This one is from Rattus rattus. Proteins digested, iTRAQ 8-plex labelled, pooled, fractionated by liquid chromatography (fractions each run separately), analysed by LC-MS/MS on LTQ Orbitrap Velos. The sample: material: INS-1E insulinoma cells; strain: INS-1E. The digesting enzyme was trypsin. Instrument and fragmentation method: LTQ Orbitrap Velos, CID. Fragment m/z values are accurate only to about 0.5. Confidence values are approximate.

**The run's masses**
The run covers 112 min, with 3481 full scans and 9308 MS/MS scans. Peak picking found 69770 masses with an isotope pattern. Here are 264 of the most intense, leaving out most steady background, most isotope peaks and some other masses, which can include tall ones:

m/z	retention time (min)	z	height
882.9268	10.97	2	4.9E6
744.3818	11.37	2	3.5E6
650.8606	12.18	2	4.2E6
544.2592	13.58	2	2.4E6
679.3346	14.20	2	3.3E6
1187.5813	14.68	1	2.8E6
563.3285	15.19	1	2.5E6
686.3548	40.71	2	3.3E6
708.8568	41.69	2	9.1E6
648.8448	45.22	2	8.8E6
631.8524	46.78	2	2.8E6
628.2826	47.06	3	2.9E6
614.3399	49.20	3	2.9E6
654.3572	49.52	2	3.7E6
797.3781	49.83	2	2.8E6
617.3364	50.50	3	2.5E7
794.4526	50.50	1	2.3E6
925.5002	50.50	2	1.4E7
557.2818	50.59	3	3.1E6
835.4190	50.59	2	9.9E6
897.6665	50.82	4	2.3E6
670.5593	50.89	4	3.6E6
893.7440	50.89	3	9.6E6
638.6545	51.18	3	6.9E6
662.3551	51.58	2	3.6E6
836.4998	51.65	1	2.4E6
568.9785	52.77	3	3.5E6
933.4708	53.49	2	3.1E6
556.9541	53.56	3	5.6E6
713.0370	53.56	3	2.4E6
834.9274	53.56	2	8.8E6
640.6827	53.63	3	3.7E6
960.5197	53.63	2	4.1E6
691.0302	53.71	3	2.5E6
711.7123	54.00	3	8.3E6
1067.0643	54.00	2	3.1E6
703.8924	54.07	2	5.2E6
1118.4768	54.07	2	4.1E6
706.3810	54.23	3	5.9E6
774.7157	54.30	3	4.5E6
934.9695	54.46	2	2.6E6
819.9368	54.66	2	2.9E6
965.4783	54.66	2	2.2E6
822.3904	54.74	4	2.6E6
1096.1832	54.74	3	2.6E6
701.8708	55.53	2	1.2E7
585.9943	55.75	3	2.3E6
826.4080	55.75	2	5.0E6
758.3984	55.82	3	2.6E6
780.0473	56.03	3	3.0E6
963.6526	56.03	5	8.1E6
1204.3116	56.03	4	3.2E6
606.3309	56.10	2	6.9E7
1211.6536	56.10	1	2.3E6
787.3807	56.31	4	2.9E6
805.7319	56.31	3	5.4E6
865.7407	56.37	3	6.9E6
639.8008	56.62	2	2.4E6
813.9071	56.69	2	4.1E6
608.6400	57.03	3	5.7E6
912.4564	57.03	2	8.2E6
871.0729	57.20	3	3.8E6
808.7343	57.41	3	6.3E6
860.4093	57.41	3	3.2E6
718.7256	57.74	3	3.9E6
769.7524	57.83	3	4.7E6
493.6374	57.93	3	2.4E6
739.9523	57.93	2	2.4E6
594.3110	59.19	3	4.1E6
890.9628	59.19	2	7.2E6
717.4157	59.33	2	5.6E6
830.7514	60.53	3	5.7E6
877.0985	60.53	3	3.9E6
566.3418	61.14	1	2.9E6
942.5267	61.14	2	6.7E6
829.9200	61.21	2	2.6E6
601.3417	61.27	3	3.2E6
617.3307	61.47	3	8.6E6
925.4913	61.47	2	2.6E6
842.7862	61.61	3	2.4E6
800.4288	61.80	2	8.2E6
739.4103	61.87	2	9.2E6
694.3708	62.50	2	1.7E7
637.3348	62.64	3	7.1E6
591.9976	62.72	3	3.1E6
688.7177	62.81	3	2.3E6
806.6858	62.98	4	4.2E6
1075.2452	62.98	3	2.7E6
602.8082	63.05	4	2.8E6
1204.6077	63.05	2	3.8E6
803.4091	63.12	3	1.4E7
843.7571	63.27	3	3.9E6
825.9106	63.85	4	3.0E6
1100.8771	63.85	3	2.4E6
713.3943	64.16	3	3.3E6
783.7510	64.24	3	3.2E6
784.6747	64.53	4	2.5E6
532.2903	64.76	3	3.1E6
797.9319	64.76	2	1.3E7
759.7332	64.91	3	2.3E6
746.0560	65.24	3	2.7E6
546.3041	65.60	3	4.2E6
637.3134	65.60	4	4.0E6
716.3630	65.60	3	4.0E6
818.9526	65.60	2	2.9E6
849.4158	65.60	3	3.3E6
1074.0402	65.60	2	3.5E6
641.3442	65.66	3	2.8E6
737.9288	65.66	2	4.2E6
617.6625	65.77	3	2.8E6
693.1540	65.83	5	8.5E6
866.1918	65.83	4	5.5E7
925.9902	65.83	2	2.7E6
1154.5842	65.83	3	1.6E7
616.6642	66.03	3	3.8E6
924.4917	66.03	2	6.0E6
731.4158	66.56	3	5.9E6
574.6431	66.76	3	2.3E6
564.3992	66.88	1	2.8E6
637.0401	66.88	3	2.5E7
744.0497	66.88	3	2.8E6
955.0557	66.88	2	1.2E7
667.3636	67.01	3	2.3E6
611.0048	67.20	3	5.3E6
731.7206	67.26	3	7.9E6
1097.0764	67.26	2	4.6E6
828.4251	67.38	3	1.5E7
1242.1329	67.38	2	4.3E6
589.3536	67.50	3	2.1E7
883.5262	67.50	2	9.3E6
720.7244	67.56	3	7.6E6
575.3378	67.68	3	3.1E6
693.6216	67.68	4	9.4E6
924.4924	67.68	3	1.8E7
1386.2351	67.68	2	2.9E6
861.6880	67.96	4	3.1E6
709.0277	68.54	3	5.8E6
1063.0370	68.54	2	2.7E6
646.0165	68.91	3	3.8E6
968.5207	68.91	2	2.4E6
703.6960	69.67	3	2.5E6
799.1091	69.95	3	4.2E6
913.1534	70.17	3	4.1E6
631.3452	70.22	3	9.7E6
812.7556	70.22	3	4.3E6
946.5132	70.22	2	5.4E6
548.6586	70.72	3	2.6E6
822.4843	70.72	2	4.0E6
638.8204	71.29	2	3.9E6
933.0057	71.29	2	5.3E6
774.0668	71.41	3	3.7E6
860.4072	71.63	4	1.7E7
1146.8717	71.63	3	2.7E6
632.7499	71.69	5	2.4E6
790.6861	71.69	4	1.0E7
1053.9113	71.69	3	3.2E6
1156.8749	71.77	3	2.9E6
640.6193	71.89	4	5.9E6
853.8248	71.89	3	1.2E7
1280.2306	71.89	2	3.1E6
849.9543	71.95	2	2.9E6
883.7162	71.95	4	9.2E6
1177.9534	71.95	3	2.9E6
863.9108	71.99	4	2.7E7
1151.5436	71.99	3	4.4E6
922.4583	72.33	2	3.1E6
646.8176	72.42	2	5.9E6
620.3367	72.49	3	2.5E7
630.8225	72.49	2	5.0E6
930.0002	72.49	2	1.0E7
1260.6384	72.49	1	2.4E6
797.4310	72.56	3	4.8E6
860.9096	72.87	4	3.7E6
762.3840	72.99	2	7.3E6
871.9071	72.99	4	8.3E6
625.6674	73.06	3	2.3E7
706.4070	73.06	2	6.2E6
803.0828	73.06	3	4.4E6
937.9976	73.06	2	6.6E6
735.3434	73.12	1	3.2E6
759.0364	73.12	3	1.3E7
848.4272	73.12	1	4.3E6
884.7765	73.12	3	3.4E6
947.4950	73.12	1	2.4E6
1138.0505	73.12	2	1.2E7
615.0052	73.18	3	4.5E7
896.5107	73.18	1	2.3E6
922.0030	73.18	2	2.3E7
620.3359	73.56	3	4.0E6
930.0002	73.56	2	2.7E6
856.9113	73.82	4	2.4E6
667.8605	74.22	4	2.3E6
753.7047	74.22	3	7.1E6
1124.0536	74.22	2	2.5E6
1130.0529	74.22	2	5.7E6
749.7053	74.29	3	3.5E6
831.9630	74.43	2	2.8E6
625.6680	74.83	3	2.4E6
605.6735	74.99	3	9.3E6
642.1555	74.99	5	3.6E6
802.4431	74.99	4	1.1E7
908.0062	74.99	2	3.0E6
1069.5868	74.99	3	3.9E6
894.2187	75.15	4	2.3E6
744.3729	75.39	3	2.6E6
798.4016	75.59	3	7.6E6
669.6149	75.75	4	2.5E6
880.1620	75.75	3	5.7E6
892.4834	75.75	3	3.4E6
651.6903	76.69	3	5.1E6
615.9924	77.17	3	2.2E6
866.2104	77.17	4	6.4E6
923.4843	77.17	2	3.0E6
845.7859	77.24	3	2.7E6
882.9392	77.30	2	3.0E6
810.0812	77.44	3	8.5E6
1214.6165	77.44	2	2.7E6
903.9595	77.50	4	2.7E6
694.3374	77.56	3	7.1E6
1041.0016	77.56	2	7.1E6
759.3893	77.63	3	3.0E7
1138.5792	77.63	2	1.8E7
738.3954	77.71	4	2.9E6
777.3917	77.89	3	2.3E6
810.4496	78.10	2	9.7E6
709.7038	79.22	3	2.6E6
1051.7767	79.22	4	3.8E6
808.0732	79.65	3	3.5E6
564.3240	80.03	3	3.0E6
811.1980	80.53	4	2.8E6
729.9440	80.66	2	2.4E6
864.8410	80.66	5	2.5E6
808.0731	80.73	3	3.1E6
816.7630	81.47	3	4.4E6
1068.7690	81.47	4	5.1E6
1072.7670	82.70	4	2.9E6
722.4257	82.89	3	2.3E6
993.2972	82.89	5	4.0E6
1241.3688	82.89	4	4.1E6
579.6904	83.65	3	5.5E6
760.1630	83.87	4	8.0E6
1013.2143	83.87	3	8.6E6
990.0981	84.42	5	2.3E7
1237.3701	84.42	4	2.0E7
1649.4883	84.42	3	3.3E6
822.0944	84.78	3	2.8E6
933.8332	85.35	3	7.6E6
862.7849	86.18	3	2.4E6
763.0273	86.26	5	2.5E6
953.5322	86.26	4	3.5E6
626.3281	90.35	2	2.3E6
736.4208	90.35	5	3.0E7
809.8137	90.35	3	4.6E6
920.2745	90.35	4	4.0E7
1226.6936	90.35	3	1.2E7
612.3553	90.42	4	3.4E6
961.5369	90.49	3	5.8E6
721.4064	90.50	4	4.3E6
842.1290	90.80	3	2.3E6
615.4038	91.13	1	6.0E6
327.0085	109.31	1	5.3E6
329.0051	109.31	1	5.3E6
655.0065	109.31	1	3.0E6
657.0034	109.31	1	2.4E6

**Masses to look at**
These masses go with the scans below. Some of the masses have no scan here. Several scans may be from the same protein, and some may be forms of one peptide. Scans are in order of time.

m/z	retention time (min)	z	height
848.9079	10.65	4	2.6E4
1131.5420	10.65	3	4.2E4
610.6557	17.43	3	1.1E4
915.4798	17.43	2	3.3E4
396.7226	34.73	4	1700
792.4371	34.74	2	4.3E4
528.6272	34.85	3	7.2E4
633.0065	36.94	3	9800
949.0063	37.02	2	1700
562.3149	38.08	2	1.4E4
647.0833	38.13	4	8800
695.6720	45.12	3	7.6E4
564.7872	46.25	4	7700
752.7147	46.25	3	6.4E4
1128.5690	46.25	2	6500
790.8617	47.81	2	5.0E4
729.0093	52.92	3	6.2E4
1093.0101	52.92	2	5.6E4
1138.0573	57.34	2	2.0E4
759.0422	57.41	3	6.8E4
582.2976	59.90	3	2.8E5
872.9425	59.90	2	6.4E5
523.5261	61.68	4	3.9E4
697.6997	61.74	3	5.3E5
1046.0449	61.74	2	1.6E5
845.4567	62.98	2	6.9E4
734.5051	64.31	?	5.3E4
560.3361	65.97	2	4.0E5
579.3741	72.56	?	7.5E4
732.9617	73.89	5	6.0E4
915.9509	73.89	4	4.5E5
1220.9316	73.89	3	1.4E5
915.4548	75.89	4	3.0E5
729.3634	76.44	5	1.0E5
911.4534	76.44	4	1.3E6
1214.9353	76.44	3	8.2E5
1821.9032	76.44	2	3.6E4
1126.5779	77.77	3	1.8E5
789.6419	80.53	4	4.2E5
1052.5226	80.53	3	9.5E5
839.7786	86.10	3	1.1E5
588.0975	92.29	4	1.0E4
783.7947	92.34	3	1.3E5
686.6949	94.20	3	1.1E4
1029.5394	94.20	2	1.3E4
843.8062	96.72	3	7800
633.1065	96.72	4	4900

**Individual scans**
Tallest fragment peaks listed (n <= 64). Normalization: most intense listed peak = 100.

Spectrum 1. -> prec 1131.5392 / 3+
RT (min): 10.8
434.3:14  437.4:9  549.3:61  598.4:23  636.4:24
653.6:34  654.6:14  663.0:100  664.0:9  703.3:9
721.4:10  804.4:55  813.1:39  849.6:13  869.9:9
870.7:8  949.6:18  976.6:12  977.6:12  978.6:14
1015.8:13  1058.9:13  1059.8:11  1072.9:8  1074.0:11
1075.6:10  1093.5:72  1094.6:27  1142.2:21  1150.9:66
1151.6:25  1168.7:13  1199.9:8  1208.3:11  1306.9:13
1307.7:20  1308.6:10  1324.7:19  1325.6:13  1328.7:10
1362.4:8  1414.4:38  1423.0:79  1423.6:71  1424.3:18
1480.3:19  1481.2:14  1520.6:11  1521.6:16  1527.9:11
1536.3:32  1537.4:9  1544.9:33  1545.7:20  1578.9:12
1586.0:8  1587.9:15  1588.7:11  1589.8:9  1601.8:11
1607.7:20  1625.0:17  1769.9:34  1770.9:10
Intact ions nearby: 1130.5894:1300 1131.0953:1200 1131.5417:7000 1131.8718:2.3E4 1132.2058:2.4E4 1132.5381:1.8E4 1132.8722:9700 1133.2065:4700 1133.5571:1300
Interpretation: (itraq8)-EDGNEEDK(itraq8)ENQGDETQGQQPPQRR (confident)
Assignments:
  434.3 b1
  549.3 b2
  598.4 y10++
  636.4 y5-NH3
  653.6 y5
  654.6 y5 iso1
  663.0 y11++
  703.3 b4-NH3
  813.1 y14++
  849.6 b5
  869.9 y15++
  978.6 b6
  1093.5 b7
  1150.9 y17++
  1208.3 y18++
  1306.9 b18++
  1307.7 y11-NH3
  1308.6 y11-NH3 iso1
  1324.7 y11
  1325.6 y11 iso1
  1423.0 y22++
  1480.3 y23++

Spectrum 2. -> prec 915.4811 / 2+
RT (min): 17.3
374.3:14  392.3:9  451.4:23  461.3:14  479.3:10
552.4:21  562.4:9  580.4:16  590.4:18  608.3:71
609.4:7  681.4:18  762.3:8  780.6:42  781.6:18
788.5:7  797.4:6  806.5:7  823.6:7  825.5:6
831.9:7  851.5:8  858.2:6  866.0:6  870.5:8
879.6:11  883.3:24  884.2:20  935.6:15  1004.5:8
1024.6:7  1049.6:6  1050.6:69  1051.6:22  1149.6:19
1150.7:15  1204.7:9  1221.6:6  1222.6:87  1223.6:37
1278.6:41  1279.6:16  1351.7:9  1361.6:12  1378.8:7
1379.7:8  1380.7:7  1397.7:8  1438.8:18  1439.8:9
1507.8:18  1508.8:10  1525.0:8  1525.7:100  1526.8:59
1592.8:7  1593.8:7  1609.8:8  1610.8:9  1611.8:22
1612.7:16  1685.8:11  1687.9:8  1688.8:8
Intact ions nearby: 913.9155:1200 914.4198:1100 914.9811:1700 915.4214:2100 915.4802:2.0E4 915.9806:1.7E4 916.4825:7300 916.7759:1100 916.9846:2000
Interpretation: (itraq8)-SSEPTEDVETK(itraq8) (confident)
Assignments:
  392.3 b1
  451.4 y1
  461.3 b2-H2O
  479.3 b2
  552.4 y2
  580.4 a3
  590.4 b3-H2O
  608.3 b3
  609.4 b3 iso1
  681.4 y3
  780.6 y4
  781.6 y4 iso1
  788.5 b5-H2O
  806.5 b5
  935.6 b6
  1024.6 y6
  1050.6 b7
  1051.6 b7 iso1
  1149.6 b8
  1150.7 b8 iso1
  1204.7 y8-H2O
  1222.6 y8
  1223.6 y8 iso1
  1278.6 b9
  1279.6 b9 iso1
  1351.7 y9
  1361.6 b10-H2O
  1379.7 b10
  1380.7 b10 iso1
  1438.8 y10
  1439.8 y10 iso1

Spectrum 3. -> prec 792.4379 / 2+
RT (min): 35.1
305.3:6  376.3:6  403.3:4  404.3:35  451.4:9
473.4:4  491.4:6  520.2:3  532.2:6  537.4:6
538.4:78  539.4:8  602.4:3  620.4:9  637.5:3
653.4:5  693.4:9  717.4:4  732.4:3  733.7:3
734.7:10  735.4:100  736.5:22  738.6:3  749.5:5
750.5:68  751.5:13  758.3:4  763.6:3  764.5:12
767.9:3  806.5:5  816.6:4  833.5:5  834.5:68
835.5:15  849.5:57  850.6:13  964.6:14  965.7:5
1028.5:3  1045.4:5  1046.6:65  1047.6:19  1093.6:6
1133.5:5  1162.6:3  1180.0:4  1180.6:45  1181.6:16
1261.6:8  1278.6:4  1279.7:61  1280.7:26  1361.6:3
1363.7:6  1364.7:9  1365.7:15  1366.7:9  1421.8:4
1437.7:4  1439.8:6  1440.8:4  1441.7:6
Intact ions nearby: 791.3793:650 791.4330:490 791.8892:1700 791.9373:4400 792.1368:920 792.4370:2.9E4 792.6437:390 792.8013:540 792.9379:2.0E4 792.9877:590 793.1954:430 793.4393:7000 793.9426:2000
Interpretation: (itraq8)-VSEDVPDSK(itraq8) (confident)
Assignments:
  376.3 a1
  404.3 b1
  451.4 y1
  473.4 b2-H2O
  491.4 b2
  538.4 y2
  539.4 y2 iso1
  602.4 b3-H2O
  620.4 b3
  653.4 y3
  717.4 b4-H2O
  732.4 y4-H2O
  735.4 b4
  736.5 b4 iso1
  750.5 y4
  751.5 y4 iso1
  806.5 a5
  816.6 b5-H2O
  834.5 b5
  835.5 b5 iso1
  849.5 y5
  850.6 y5 iso1
  964.6 y6
  965.7 y6 iso1
  1028.5 b7-H2O
  1046.6 b7
  1047.6 b7 iso1
  1093.6 y7
  1133.5 b8
  1162.6 y8-H2O
  1180.6 y8
  1181.6 y8 iso1

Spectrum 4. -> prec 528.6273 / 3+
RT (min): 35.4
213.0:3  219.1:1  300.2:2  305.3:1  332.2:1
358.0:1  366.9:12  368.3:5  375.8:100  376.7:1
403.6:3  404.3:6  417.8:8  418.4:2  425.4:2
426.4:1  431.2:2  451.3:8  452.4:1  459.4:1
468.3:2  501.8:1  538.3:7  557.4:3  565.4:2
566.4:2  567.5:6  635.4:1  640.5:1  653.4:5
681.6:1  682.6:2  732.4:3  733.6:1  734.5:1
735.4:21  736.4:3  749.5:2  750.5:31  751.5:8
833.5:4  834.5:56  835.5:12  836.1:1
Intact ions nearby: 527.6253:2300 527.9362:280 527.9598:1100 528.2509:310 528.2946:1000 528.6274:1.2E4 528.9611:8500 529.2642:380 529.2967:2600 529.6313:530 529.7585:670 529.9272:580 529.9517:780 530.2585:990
The same neutral mass as scan 3, in a different charge state and at about the same time. Recurring here: that scan's b1, b4, b5, y1, y2, y3 and y4.
Interpretation: (itraq8)-VSEDVPDSK(itraq8) (confident)
Assignments:
  366.9 y4-H2O++
  368.3 b4++
  375.8 y4++
  404.3 b1
  417.8 b5++
  425.4 y5++
  451.3 y1
  452.4 y1 iso1
  538.3 y2
  567.5 b8++
  653.4 y3
  732.4 y4-H2O
  733.6 y4-H2O iso1
  735.4 b4
  736.4 b4 iso1
  750.5 y4
  751.5 y4 iso1
  834.5 b5
  835.5 b5 iso1

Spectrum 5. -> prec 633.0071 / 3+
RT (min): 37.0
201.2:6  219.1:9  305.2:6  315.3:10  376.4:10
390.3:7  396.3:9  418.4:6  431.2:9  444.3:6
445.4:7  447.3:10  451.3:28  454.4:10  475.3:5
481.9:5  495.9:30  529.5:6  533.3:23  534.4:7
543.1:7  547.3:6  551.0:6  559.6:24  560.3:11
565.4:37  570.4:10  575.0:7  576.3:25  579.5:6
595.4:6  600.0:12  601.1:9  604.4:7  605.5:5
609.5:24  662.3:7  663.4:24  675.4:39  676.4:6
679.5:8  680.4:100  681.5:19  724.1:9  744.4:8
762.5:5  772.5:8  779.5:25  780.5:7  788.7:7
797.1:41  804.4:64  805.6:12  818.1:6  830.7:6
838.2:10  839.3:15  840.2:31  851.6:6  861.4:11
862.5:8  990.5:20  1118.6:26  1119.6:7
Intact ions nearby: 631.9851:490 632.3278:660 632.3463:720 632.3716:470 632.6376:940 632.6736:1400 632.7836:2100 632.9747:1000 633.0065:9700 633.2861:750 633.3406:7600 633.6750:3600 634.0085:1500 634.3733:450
Interpretation: (itraq8)-AAEVEGEQVDNK(itraq8) (confident)
Assignments:
  376.4 b1
  390.3 y4++
  431.2 b6++
  447.3 b2
  451.3 y1
  454.4 y5++
  495.9 b7++
  551.0 b8-H2O++
  560.3 b8++
  565.4 y2
  576.3 b3
  609.5 b9++
  662.3 y3-H2O
  663.4 y3-NH3
  675.4 b4
  676.4 b4 iso1
  680.4 y3
  681.5 y3 iso1
  724.1 b11++
  762.5 y4-NH3
  779.5 y4
  780.5 y4 iso1
  804.4 b5
  805.6 b5 iso1
  861.4 b6
  990.5 b7
  1118.6 b8
  1119.6 b8 iso1

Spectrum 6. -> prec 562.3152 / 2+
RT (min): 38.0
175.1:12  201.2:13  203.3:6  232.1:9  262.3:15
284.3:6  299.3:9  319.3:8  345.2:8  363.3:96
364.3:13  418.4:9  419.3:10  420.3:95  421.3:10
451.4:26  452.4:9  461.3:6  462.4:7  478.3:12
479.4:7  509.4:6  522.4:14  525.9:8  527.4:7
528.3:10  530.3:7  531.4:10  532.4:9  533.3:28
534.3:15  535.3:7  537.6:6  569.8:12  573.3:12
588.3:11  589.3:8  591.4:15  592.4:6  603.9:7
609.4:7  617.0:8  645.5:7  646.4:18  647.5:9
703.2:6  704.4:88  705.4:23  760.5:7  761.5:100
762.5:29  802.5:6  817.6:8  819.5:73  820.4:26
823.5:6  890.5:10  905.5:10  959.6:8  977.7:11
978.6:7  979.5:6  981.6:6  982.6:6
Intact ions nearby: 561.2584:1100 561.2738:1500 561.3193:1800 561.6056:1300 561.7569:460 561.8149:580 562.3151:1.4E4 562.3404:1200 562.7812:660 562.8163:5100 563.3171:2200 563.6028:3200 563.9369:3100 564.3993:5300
Interpretation: (itraq8)-DLLDTSR (confident)
Assignments:
  175.1 y1
  262.3 y2
  345.2 y3-H2O
  363.3 y3
  364.3 y3 iso1
  420.3 b1
  421.3 b1 iso1
  461.3 y4-NH3
  478.3 y4
  533.3 b2
  591.4 y5
  592.4 y5 iso1
  646.4 b3
  647.5 b3 iso1
  704.4 y6
  705.4 y6 iso1
  761.5 b4
  762.5 b4 iso1

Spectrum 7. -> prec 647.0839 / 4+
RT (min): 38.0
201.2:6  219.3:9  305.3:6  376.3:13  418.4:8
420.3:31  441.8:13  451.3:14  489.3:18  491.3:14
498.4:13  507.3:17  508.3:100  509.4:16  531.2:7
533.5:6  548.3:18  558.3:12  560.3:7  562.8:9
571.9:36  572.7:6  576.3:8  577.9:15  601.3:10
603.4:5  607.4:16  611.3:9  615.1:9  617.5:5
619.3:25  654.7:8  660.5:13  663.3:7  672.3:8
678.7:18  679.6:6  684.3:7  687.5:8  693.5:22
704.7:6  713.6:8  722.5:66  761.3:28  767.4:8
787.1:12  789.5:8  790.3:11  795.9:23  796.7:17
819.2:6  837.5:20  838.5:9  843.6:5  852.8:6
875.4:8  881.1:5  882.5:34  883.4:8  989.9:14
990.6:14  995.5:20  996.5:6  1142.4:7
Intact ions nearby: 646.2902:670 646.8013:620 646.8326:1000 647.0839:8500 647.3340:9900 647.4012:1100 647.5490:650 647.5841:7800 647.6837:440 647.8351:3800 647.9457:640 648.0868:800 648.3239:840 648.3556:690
Interpretation: (itraq8)-ADM(ox)EDLM(ox)SSK(itraq8)DDVGK(itraq8) (confident)
Assignments:
  376.3 b1
  441.8 b5++
  451.3 y1
  491.3 b2
  508.3 y2
  509.4 y2 iso1
  562.8 b7-H2O++ or y10-H2O+++
  571.9 b7++
  607.4 y3
  713.6 y8-H2O++
  722.5 y4 or y8++
  767.4 b4
  787.1 y9-H2O++
  795.9 y9++
  837.5 y5
  838.5 y5 iso1
  843.6 y10-H2O++
  875.4 b10++
  882.5 b5
  883.4 b5 iso1
  989.9 b12++
  995.5 b6
  996.5 b6 iso1
  1142.4 b7

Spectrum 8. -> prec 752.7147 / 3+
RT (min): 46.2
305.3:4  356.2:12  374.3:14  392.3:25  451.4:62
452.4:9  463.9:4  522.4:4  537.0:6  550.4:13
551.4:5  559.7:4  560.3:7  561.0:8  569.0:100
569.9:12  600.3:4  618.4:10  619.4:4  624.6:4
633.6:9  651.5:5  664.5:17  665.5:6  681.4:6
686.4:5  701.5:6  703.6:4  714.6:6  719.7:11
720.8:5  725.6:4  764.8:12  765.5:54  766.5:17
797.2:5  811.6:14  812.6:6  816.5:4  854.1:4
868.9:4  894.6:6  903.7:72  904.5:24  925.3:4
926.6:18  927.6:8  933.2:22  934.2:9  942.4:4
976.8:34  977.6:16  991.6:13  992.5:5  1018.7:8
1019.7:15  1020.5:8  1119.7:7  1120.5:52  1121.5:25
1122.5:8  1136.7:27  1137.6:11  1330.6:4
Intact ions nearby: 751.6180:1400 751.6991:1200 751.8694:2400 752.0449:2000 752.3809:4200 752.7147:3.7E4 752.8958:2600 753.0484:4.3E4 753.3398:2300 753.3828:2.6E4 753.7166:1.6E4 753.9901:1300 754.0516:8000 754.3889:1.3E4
Interpretation: (itraq8)-SPEM(ox)PEEPLDM(ox)NVK(itraq8) (confident)
Assignments:
  392.3 b1
  451.4 y1
  452.4 y1 iso1
  463.9 y5++
  550.4 y2
  551.4 y2 iso1
  561.0 b7++
  569.0 y7++
  618.4 b3
  619.4 b3 iso1
  633.6 y8++
  664.5 y3
  665.5 y3 iso1
  765.5 b4
  766.5 b4 iso1
  811.6 y4
  812.6 y4 iso1
  854.1 b12++
  894.6 b13-H2O++
  903.7 b13++
  926.6 y5
  927.6 y5 iso1
  933.2 y13++
  991.6 b6
  992.5 b6 iso1
  1120.5 b7
  1121.5 b7 iso1
  1136.7 y7
  1137.6 y7 iso1
  1330.6 b9

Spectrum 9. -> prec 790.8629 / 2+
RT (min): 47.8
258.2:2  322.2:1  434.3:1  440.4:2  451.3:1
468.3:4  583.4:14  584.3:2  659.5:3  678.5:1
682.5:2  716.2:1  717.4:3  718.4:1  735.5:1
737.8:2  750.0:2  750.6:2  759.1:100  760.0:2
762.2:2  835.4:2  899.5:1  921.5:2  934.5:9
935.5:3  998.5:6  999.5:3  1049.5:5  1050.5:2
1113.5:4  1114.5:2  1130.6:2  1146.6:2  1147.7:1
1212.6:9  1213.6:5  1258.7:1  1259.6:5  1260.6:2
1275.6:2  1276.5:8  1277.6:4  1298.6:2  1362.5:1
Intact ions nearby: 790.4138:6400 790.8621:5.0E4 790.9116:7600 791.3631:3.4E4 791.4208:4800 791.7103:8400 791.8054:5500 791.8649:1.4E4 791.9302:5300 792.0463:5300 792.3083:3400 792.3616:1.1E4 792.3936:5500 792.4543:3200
Interpretation: (itraq8)-YDVTW(diox)EEM(ox)R (tentative)
Assignments:
  322.2 y2
  440.4 a1
  468.3 b1
  583.4 b2
  584.3 b2 iso1
  682.5 b3
  998.5 y7
  999.5 y7 iso1
  1113.5 y8
  1114.5 y8 iso1
  1130.6 b6
  1259.6 b7
  1260.6 b7 iso1

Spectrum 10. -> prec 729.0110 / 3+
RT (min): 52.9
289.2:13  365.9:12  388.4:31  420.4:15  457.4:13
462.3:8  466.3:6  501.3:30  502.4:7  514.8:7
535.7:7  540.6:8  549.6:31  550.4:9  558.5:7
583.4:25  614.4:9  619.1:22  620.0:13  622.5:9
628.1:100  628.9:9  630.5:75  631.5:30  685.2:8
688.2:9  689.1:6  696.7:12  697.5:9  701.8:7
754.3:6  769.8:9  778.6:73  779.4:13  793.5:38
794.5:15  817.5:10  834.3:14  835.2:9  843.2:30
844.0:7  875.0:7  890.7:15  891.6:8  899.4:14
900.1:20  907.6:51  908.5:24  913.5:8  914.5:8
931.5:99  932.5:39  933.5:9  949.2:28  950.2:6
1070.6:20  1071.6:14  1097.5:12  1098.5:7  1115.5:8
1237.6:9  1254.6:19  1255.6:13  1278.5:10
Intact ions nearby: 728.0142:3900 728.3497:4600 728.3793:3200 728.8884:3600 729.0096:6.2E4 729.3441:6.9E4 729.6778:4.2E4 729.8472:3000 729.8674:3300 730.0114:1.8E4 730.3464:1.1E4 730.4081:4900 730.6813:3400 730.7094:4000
Interpretation: (itraq8)-N(deam)YM(ox)SNPSYNYEIVNR (fairly confident)
Assignments:
  289.2 y2
  365.9 b3++
  388.4 y3
  420.4 b1
  466.3 b5++
  501.3 y4
  502.4 y4 iso1
  514.8 b6++
  549.6 b7-H2O++
  558.5 b7++
  583.4 b2
  619.1 y10-H2O++
  628.1 y10++
  630.5 y5
  631.5 y5 iso1
  685.2 y11++
  696.7 b9++
  778.6 b10++
  793.5 y6
  794.5 y6 iso1
  817.5 b4
  843.2 b11++
  890.7 b12-H2O++
  899.4 b12++
  907.6 y7
  908.5 y7 iso1
  913.5 b5-H2O
  931.5 b5
  932.5 b5 iso1
  949.2 b13++
  1070.6 y8
  1071.6 y8 iso1
  1115.5 b7
  1254.6 y10
  1255.6 y10 iso1

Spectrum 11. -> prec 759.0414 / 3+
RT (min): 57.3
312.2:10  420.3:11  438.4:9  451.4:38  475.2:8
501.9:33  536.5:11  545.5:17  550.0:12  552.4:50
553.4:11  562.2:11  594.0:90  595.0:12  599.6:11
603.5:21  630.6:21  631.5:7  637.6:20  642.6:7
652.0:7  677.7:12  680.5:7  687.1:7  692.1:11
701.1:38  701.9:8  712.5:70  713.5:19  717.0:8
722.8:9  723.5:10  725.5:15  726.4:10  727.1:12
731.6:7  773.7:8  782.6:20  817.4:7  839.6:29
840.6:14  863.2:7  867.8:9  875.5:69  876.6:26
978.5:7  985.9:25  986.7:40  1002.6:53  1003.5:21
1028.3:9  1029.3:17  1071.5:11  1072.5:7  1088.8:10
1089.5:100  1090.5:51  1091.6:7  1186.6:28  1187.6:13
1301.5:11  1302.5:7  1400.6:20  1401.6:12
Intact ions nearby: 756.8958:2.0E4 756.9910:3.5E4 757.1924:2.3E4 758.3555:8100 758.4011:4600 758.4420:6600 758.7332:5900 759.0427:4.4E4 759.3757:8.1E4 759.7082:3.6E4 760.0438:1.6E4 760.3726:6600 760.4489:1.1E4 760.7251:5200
Interpretation: (itraq8)-DGTFNYSPDVYC(cam)TK(itraq8) (confident)
Assignments:
  420.3 b1
  438.4 y4++
  451.4 y1
  501.9 b6++
  545.5 b7++ or y6++
  552.4 y2
  553.4 y2 iso1
  594.0 y7++ or b8++
  637.6 y8++
  692.1 b10-H2O++
  701.1 b10++
  712.5 y3
  713.5 y3 iso1
  725.5 b4
  782.6 b11++
  839.6 b5
  840.6 b5 iso1
  875.5 y4
  876.6 y4 iso1
  1002.6 b6
  1003.5 b6 iso1
  1089.5 y6 or b7
  1186.6 b8 or y7
  1301.5 b9
  1302.5 b9 iso1
  1400.6 b10
  1401.6 b10 iso1

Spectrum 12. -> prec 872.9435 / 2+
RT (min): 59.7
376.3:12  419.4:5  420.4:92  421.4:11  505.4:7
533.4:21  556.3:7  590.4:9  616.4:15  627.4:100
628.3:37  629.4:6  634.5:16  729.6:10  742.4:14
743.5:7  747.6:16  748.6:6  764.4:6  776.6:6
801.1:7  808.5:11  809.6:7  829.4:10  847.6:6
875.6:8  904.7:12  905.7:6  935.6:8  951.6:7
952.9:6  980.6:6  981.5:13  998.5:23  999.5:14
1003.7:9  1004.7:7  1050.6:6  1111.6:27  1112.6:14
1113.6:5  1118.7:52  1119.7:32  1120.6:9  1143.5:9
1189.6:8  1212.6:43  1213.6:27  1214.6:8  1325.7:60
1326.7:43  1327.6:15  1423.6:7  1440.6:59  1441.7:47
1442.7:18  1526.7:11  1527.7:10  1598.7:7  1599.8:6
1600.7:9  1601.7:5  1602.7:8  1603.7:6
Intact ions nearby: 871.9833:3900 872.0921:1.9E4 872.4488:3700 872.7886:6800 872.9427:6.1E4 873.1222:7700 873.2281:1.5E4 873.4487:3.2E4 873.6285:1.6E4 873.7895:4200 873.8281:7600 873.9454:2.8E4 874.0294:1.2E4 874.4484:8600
Interpretation: (itraq8)-DITLQQDAYW(diox)R (fairly confident)
Assignments:
  376.3 y2-NH3
  420.4 b1
  421.4 b1 iso1
  505.4 a2
  533.4 b2
  556.3 y3
  616.4 b3-H2O
  627.4 y4
  628.3 y4 iso1
  634.5 b3
  729.6 b4-H2O
  742.4 y5
  743.5 y5 iso1
  747.6 b4
  748.6 b4 iso1
  847.6 a5
  875.6 b5
  980.6 y7-H2O
  981.5 y7-NH3
  998.5 y7
  999.5 y7 iso1
  1003.7 b6
  1004.7 b6 iso1
  1111.6 y8
  1112.6 y8 iso1
  1118.7 b7
  1119.7 b7 iso1
  1189.6 b8
  1212.6 y9
  1213.6 y9 iso1
  1325.7 y10
  1326.7 y10 iso1

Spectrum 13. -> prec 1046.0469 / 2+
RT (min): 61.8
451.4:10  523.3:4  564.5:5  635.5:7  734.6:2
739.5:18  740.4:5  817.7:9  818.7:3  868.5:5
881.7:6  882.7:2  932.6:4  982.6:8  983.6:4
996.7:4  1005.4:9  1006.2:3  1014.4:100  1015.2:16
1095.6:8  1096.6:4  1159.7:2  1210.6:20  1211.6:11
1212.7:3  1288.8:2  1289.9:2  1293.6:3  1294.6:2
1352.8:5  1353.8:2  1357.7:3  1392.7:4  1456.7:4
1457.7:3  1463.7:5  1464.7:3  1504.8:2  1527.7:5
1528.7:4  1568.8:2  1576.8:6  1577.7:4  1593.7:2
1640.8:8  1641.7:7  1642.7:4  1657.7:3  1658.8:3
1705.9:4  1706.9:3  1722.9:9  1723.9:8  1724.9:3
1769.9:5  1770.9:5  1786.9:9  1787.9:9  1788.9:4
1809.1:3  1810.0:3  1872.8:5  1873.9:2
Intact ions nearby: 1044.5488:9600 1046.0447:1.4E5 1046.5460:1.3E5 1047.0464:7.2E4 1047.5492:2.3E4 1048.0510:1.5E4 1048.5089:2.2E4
Interpretation: (itraq8)-W(diox)TDENIDM(ox)VALK(itraq8) (fairly confident)
Assignments:
  451.4 y1
  523.3 b1
  564.5 y2
  635.5 y3
  734.6 y4
  739.5 b3
  740.4 b3 iso1
  868.5 b4
  881.7 y5
  882.7 y5 iso1
  982.6 b5
  983.6 b5 iso1
  996.7 y6
  1095.6 b6
  1096.6 b6 iso1
  1210.6 b7
  1211.6 b7 iso1
  1352.8 y9
  1353.8 y9 iso1
  1357.7 b8
  1456.7 b9
  1457.7 b9 iso1
  1527.7 b10
  1528.7 b10 iso1
  1568.8 y11
  1640.8 b11
  1641.7 b11 iso1

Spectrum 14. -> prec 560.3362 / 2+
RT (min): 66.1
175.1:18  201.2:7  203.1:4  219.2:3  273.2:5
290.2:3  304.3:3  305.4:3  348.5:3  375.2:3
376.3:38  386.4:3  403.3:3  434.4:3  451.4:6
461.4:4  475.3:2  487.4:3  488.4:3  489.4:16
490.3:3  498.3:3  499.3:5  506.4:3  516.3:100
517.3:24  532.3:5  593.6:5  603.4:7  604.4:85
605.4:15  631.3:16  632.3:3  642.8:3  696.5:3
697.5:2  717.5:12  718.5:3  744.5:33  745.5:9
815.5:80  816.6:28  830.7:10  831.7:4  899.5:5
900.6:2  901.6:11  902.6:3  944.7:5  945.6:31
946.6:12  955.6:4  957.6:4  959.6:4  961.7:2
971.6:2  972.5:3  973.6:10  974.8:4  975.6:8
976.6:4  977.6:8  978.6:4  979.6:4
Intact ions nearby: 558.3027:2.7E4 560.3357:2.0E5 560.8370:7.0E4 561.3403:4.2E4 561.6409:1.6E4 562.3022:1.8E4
Interpretation: (itraq8)-ALDLLDR (fairly confident); else (itraq8)-AIDILDR (doubtful)
Assignments, assuming the first:
  175.1 y1
  273.2 y2-NH3
  290.2 y2
  376.3 b1
  403.3 y3
  461.4 a2
  489.4 b2
  490.3 b2 iso1
  498.3 y4-H2O
  499.3 y4-NH3
  516.3 y4
  517.3 y4 iso1
  604.4 b3
  605.4 b3 iso1
  631.3 y5
  632.3 y5 iso1
  717.5 b4
  718.5 b4 iso1
  744.5 y6
  745.5 y6 iso1
  830.7 b5
  831.7 b5 iso1
  945.6 b6
  946.6 b6 iso1

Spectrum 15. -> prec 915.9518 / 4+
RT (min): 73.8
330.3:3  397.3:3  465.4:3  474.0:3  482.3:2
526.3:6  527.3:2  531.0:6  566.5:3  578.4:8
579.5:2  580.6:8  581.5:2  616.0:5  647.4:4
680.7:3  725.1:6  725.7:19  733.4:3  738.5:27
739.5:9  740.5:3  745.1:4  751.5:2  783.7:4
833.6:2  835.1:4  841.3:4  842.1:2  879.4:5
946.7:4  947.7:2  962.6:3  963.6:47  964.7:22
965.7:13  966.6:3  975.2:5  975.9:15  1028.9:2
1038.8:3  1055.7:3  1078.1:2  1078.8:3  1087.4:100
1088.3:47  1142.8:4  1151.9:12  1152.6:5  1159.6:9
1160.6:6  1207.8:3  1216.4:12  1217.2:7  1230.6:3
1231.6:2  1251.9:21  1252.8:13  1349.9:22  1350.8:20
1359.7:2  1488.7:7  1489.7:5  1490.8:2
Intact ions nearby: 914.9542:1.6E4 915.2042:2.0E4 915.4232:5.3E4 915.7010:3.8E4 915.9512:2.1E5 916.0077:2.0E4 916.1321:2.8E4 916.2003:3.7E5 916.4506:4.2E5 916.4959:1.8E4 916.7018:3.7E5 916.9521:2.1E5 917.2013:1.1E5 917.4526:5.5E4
Interpretation: (itraq8)-C(cam)LC(cam)PQPVAEEPFTFDM(ox)ELDDLPK(itraq8)ER (fairly confident)
Assignments:
  465.4 b1
  474.0 y5++
  578.4 b2
  579.5 b2 iso1
  580.6 b7++
  738.5 b3
  739.5 b3 iso1
  833.6 y4
  946.7 y5
  947.7 y5 iso1
  963.6 b5
  964.7 b5 iso1
  1038.8 y14++
  1087.4 y15++
  1151.9 y16++
  1159.6 b7
  1160.6 b7 iso1
  1216.4 y17++
  1230.6 b8
  1231.6 b8 iso1
  1251.9 y18++
  1349.9 y20++
  1359.7 b9
  1488.7 b10
  1489.7 b10 iso1

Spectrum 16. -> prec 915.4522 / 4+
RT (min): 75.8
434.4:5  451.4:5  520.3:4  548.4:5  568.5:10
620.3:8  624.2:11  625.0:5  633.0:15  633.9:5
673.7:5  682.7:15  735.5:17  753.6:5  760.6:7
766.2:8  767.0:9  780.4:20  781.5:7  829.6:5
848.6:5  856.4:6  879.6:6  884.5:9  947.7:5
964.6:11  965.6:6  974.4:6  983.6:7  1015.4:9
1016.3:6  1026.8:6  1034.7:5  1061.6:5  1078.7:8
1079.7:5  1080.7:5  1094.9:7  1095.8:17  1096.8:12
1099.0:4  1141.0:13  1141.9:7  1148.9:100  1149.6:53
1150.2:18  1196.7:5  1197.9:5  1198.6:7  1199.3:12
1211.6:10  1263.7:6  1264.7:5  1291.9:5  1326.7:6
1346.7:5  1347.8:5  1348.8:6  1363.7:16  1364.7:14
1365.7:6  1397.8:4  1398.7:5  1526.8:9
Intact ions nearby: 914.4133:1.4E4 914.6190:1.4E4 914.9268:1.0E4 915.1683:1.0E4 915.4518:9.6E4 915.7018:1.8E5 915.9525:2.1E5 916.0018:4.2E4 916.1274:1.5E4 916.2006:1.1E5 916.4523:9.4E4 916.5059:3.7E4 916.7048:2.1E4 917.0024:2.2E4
Interpretation: (itraq8)-M(ox)NTLLANGEVPGLFEGDEYATLM(diox)TQC(cam)K(itraq8) (doubtful)
Assignments:
  434.4 y1-NH3
  451.4 y1
  568.5 b8++
  633.0 b9++
  682.7 b10++
  780.4 b4
  781.5 b4 iso1
  848.6 y11++
  964.6 b6
  965.6 b6 iso1
  1015.4 y14++
  1061.6 b7-NH3
  1078.7 b7
  1079.7 b7 iso1
  1095.8 b18-H2O++
  1148.9 y17++
  1346.7 b10-NH3
  1347.8 b10-NH3 iso1
  1363.7 b10
  1364.7 b10 iso1

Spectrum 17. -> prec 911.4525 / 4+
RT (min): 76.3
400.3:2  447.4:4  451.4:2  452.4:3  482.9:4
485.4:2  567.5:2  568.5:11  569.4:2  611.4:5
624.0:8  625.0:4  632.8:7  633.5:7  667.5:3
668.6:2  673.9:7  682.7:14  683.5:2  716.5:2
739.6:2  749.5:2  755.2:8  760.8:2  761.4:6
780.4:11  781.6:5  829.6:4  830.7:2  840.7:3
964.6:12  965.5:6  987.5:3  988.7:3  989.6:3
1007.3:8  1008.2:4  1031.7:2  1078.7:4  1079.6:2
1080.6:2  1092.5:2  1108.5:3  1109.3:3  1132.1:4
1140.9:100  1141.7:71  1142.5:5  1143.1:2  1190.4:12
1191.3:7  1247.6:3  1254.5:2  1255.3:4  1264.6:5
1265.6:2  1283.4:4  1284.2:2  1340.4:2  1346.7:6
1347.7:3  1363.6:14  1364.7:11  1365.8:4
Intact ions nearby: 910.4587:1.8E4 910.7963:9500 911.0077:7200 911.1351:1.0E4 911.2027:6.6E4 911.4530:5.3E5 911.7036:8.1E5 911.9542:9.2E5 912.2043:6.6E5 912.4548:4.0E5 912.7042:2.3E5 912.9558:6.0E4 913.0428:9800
Interpretation: (itraq8)-M(ox)NTLLANGEVPGLFEGDEYATLM(ox)TQC(cam)K(itraq8) (confident)
Assignments:
  451.4 y1
  452.4 b1
  568.5 b8++
  611.4 y2
  667.5 b3
  682.7 b10++
  780.4 b4
  781.6 b4 iso1
  964.6 b6
  965.5 b6 iso1
  987.5 y5
  1007.3 y14++
  1078.7 b7
  1079.6 b7 iso1
  1140.9 y17++
  1190.4 y18++
  1264.6 b9
  1265.6 b9 iso1
  1346.7 b10-NH3
  1347.7 b10-NH3 iso1
  1363.6 b10
  1364.7 b10 iso1

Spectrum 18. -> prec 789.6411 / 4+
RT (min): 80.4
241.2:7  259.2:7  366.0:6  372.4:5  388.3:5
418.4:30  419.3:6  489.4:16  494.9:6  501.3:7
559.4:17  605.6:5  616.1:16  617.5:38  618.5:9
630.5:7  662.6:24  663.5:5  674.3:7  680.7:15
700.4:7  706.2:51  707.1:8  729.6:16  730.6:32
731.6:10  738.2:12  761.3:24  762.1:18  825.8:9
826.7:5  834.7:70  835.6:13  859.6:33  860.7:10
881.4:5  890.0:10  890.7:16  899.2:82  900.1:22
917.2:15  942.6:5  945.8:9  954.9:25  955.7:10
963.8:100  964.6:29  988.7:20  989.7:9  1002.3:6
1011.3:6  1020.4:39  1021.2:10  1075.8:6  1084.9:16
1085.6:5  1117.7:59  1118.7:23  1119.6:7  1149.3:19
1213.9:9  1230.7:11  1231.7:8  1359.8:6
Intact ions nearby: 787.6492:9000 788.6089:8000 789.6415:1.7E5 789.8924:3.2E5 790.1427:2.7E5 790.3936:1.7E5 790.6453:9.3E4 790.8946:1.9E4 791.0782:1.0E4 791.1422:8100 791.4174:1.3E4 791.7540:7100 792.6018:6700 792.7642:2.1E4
Interpretation: (itraq8)-IAQLEEELEEEQSNM(ox)ELLNDRFR (confident)
Assignments:
  418.4 b1
  419.3 b1 iso1
  489.4 b2
  494.9 b6++
  559.4 b7++
  605.6 y9++
  616.1 b8++
  617.5 b3
  618.5 b3 iso1
  662.6 y10++
  680.7 y16+++ or b9++
  706.2 y11++
  730.6 b4
  731.6 b4 iso1
  834.7 y13++
  859.6 b5
  860.7 b5 iso1
  890.0 y14-H2O++ or y21+++
  899.2 y14++
  917.2 b13++
  963.8 y15++
  988.7 b6
  989.7 b6 iso1
  1020.4 y16++
  1075.8 y17-H2O++
  1084.9 y17++
  1117.7 b7
  1118.7 b7 iso1
  1149.3 y18++
  1213.9 y19++
  1230.7 b8
  1231.7 b8 iso1
  1359.8 b9

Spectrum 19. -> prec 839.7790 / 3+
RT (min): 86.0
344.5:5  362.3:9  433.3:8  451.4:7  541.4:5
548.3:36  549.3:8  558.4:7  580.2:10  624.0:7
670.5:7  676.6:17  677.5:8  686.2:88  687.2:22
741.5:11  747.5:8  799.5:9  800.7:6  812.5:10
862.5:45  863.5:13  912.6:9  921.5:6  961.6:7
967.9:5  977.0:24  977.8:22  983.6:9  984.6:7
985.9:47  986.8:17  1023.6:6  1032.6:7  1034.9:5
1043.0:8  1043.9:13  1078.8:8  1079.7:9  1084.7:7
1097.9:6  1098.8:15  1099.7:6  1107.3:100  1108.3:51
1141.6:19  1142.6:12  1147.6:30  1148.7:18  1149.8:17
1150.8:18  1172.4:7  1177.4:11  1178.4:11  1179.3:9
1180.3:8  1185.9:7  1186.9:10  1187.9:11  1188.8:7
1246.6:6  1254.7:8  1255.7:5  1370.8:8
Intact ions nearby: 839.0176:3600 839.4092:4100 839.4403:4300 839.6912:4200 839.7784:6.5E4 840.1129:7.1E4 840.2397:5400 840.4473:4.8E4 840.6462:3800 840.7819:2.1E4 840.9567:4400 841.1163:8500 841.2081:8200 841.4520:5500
Interpretation: (itraq8)-GADQADVADVLGTALEELNRR (confident)
Assignments:
  344.5 y5++
  362.3 b1
  433.3 b2
  541.4 y4-NH3
  548.3 b3
  549.3 b3 iso1
  558.4 y4
  580.2 y10++
  624.0 b10++
  670.5 y5-NH3
  686.2 y12++
  747.5 b5
  799.5 y6-NH3
  862.5 b6
  863.5 b6 iso1
  912.6 y17-H2O++ or y7-NH3
  921.5 y17++
  961.6 b7
  983.6 y8-NH3
  984.6 y8-NH3 iso1
  985.9 y18++
  1032.6 b8
  1043.0 y19++
  1078.8 y20++
  1084.7 y9-NH3
  1141.6 y10-NH3
  1142.6 y10-NH3 iso1
  1147.6 b9
  1148.7 b9 iso1
  1172.4 b20++
  1246.6 b10
  1254.7 y11-NH3
  1255.7 y11-NH3 iso1
  1370.8 y12

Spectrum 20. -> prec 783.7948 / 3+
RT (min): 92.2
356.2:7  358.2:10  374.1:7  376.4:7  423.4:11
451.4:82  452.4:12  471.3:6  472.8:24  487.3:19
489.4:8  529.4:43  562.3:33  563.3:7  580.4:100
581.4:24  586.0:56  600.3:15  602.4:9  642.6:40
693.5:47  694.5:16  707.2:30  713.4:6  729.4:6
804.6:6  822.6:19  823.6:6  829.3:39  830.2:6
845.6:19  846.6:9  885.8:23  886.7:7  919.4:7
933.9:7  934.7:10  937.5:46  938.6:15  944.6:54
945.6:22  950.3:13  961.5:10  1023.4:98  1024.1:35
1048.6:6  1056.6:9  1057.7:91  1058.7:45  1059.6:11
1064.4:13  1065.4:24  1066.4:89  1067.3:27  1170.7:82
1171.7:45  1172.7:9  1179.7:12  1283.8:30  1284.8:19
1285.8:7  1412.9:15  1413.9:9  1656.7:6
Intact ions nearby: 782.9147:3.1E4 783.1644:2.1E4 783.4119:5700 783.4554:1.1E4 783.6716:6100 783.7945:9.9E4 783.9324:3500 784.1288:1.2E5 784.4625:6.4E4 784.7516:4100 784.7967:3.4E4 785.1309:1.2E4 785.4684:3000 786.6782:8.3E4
Interpretation: (itraq8)-ALLNEVIILEDELEK(itraq8) (confident)
Assignments:
  376.4 b1
  423.4 b5++
  451.4 y1
  452.4 y1 iso1
  471.3 b2-H2O
  472.8 b6++
  489.4 b2
  529.4 b7++
  562.3 y2-H2O
  580.4 y2
  581.4 y2 iso1
  586.0 b8++
  602.4 b3
  642.6 b9++
  693.5 y3
  694.5 y3 iso1
  707.2 b10++
  804.6 y4-H2O
  822.6 y4
  823.6 y4 iso1
  829.3 b12++
  845.6 b5
  846.6 b5 iso1
  885.8 b13++
  919.4 y5-H2O
  937.5 y5
  938.6 y5 iso1
  944.6 b6
  945.6 b6 iso1
  950.3 b14++
  1048.6 y6-H2O
  1057.7 b7
  1058.7 b7 iso1
  1066.4 y6
  1067.3 y6 iso1
  1170.7 b8
  1171.7 b8 iso1
  1179.7 y7
  1283.8 b9
  1284.8 b9 iso1
  1412.9 b10
  1413.9 b10 iso1

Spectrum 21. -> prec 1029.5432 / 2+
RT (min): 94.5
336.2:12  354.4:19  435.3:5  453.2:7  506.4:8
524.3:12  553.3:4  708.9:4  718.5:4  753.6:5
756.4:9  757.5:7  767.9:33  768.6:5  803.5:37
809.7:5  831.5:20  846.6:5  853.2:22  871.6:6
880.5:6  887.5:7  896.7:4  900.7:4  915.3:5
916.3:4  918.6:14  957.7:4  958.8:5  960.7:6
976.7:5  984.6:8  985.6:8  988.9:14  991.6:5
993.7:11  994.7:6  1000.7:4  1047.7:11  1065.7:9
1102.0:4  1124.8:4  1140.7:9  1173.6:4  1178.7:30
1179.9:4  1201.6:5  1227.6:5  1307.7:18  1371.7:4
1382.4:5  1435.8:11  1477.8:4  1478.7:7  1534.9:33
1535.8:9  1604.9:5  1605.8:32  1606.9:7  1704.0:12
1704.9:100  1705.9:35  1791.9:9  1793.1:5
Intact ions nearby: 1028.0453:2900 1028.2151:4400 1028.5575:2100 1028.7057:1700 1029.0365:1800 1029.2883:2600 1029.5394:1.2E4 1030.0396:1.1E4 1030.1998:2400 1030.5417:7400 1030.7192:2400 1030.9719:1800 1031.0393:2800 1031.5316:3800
Interpretation: (itraq8)-DINLASFIEQVAVSM(ox)T (confident)
Assignments:
  336.2 y3-H2O
  354.4 y3
  435.3 y4-H2O
  453.2 y4
  506.4 y5-H2O
  524.3 y5
  803.5 a5
  831.5 b5
  880.5 y8
  900.7 b6-H2O
  918.6 b6
  993.7 y9
  994.7 y9 iso1
  1047.7 b7-H2O
  1065.7 b7
  1140.7 y10
  1178.7 b8
  1179.9 b8 iso1
  1227.6 y11
  1307.7 b9
  1435.8 b10
  1534.9 b11
  1535.8 b11 iso1
  1605.8 b12
  1606.9 b12 iso1
  1704.9 b13
  1705.9 b13 iso1
  1791.9 b14
  1793.1 b14 iso1

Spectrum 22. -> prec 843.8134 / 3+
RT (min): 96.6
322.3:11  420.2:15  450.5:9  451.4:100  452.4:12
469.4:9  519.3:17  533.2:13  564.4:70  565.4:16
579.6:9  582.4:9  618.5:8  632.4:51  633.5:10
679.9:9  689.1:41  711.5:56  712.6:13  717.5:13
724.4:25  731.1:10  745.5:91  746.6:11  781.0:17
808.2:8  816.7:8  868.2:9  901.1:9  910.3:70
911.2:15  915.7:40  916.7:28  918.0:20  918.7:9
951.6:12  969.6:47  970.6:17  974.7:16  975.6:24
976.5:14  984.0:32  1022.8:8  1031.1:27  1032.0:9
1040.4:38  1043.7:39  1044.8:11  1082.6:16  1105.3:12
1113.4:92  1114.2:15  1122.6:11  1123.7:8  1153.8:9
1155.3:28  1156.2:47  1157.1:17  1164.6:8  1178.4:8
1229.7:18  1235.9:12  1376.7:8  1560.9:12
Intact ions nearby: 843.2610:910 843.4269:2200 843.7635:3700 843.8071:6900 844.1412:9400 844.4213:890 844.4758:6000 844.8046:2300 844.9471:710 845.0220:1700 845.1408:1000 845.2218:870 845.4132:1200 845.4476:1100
Interpretation: (itraq8)-DVLLVAQGEM(ox)ALEEFLK(itraq8) (fairly confident)
Assignments:
  420.2 b1
  451.4 y1
  452.4 y1 iso1
  519.3 b2
  564.4 y2
  565.4 y2 iso1
  632.4 b3
  633.5 b3 iso1
  679.9 b10-H2O++
  689.1 b10++
  711.5 y3
  712.6 y3 iso1
  724.4 b11++
  745.5 b4
  746.6 b4 iso1
  781.0 b12++
  808.2 y11++
  816.7 a5
  901.1 b14-H2O++
  910.3 b14++
  915.7 b6
  916.7 b6 iso1
  951.6 y5-H2O
  969.6 y5
  970.6 y5 iso1
  974.7 b15-H2O++
  1031.1 b16-H2O++
  1040.4 b16++
  1043.7 b7
  1044.8 b7 iso1
  1082.6 y6
  1153.8 y7
  1229.7 b9
  1376.7 b10
  1560.9 b12

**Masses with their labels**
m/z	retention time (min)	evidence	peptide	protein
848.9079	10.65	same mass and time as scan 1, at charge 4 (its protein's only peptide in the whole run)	(itraq8)-EDGNEEDK(itraq8)ENQGDETQGQQPPQRR	Ybx1 (rests on one peptide)
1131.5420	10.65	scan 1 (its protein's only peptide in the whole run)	(itraq8)-EDGNEEDK(itraq8)ENQGDETQGQQPPQRR	Ybx1 (rests on one peptide)
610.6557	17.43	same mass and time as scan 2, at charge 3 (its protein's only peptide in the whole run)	(itraq8)-SSEPTEDVETK(itraq8)	Ttgn1 (rests on one peptide)
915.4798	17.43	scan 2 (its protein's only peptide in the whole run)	(itraq8)-SSEPTEDVETK(itraq8)	Ttgn1 (rests on one peptide)
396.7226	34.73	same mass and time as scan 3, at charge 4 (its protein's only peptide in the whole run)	(itraq8)-VSEDVPDSK(itraq8)	Ints9 (rests on one peptide)
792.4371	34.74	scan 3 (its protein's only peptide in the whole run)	(itraq8)-VSEDVPDSK(itraq8)	Ints9 (rests on one peptide)
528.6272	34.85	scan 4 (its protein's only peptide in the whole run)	(itraq8)-VSEDVPDSK(itraq8)	Ints9 (rests on one peptide)
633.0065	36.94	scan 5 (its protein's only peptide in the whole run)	(itraq8)-AAEVEGEQVDNK(itraq8)	Letm1 (rests on one peptide)
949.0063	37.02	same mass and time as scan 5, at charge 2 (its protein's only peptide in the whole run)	(itraq8)-AAEVEGEQVDNK(itraq8)	Letm1 (rests on one peptide)
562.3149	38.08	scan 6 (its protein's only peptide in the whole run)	(itraq8)-DLLDTSR	Kmt2c (rests on one peptide)
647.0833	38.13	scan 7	(itraq8)-ADM(ox)EDLM(ox)SSK(itraq8)DDVGK(itraq8)	Myh10
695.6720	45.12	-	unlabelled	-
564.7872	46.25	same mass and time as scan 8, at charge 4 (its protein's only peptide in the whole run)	(itraq8)-SPEM(ox)PEEPLDM(ox)NVK(itraq8)	Jade3 (rests on one peptide)
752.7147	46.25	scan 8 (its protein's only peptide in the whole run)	(itraq8)-SPEM(ox)PEEPLDM(ox)NVK(itraq8)	Jade3 (rests on one peptide)
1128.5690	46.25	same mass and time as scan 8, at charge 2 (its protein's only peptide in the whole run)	(itraq8)-SPEM(ox)PEEPLDM(ox)NVK(itraq8)	Jade3 (rests on one peptide)
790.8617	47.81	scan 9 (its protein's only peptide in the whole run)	(itraq8)-YDVTW(diox)EEM(ox)R (only a guess)	Emc2, if the peptide is right (rests on one peptide)
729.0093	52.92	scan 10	(itraq8)-N(deam)YM(ox)SNPSYNYEIVNR	Dync1h1
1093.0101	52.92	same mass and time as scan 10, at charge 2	(itraq8)-N(deam)YM(ox)SNPSYNYEIVNR	Dync1h1
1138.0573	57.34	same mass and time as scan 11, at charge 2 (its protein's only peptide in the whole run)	(itraq8)-DGTFNYSPDVYC(cam)TK(itraq8)	Unk (rests on one peptide)
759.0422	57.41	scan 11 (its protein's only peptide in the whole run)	(itraq8)-DGTFNYSPDVYC(cam)TK(itraq8)	Unk (rests on one peptide)
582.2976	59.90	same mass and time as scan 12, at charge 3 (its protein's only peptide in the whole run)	(itraq8)-DITLQQDAYW(diox)R	Map1a (rests on one peptide)
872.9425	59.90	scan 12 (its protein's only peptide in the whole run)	(itraq8)-DITLQQDAYW(diox)R	Map1a (rests on one peptide)
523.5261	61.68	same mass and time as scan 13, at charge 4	(itraq8)-W(diox)TDENIDM(ox)VALK(itraq8)	Dync1h1
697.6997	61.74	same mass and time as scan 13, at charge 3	(itraq8)-W(diox)TDENIDM(ox)VALK(itraq8)	Dync1h1
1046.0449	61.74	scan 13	(itraq8)-W(diox)TDENIDM(ox)VALK(itraq8)	Dync1h1
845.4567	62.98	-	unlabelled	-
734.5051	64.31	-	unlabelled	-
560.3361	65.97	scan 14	(itraq8)-ALDLLDR	Mapk3 (or a close relative)
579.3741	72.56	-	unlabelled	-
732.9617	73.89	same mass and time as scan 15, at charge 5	(itraq8)-C(cam)LC(cam)PQPVAEEPFTFDM(ox)ELDDLPK(itraq8)ER	Mapk3
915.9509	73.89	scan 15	(itraq8)-C(cam)LC(cam)PQPVAEEPFTFDM(ox)ELDDLPK(itraq8)ER	Mapk3
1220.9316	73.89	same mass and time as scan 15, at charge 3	(itraq8)-C(cam)LC(cam)PQPVAEEPFTFDM(ox)ELDDLPK(itraq8)ER	Mapk3
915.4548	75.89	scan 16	(itraq8)-M(ox)NTLLANGEVPGLFEGDEYATLM(diox)TQC(cam)K(itraq8) (only a guess)	Dync1h1, if the peptide is right
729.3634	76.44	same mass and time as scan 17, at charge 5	(itraq8)-M(ox)NTLLANGEVPGLFEGDEYATLM(ox)TQC(cam)K(itraq8)	Dync1h1
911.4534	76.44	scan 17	(itraq8)-M(ox)NTLLANGEVPGLFEGDEYATLM(ox)TQC(cam)K(itraq8)	Dync1h1
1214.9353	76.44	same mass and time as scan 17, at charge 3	(itraq8)-M(ox)NTLLANGEVPGLFEGDEYATLM(ox)TQC(cam)K(itraq8)	Dync1h1
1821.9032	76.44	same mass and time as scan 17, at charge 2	(itraq8)-M(ox)NTLLANGEVPGLFEGDEYATLM(ox)TQC(cam)K(itraq8)	Dync1h1
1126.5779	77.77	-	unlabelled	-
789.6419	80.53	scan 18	(itraq8)-IAQLEEELEEEQSNM(ox)ELLNDRFR	Myh10
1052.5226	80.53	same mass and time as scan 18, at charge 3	(itraq8)-IAQLEEELEEEQSNM(ox)ELLNDRFR	Myh10
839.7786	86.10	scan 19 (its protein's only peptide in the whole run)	(itraq8)-GADQADVADVLGTALEELNRR	Chpf (rests on one peptide)
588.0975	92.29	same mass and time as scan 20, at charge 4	(itraq8)-ALLNEVIILEDELEK(itraq8)	Vezt
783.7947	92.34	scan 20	(itraq8)-ALLNEVIILEDELEK(itraq8)	Vezt
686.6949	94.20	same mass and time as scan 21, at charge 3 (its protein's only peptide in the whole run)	(itraq8)-DINLASFIEQVAVSM(ox)T	Pcbd1 (rests on one peptide)
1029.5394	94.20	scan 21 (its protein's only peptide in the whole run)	(itraq8)-DINLASFIEQVAVSM(ox)T	Pcbd1 (rests on one peptide)
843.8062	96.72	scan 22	(itraq8)-DVLLVAQGEM(ox)ALEEFLK(itraq8)	Dync1h1
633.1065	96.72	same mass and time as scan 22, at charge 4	(itraq8)-DVLLVAQGEM(ox)ALEEFLK(itraq8)	Dync1h1

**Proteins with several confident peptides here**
- Scans 7 and 18: 2 peptides of Myosin-10 (Myh10, Q9JLT0, Rattus norvegicus). These scans cover residues 1511-1525 and 1738-1760 of its 1976 residues.
- Scans 10, 13, 17 and 22: 4 peptides of Cytoplasmic dynein 1 heavy chain 1 (Dync1h1, P38650, Rattus norvegicus). These scans cover residues 1446-1462, 2843-2854, 3006-3032 and 3368-3382 of its 4644 residues. Scan 16 may belong here too.
- Scans 14 and 15: 2 peptides of Isoform 2 of Mitogen-activated protein kinase 3 (Mapk3, P21708-2, Rattus norvegicus). These scans cover residues 304-310 and 362-386 of its 406 residues. 1 of the peptides could also come from a close relative.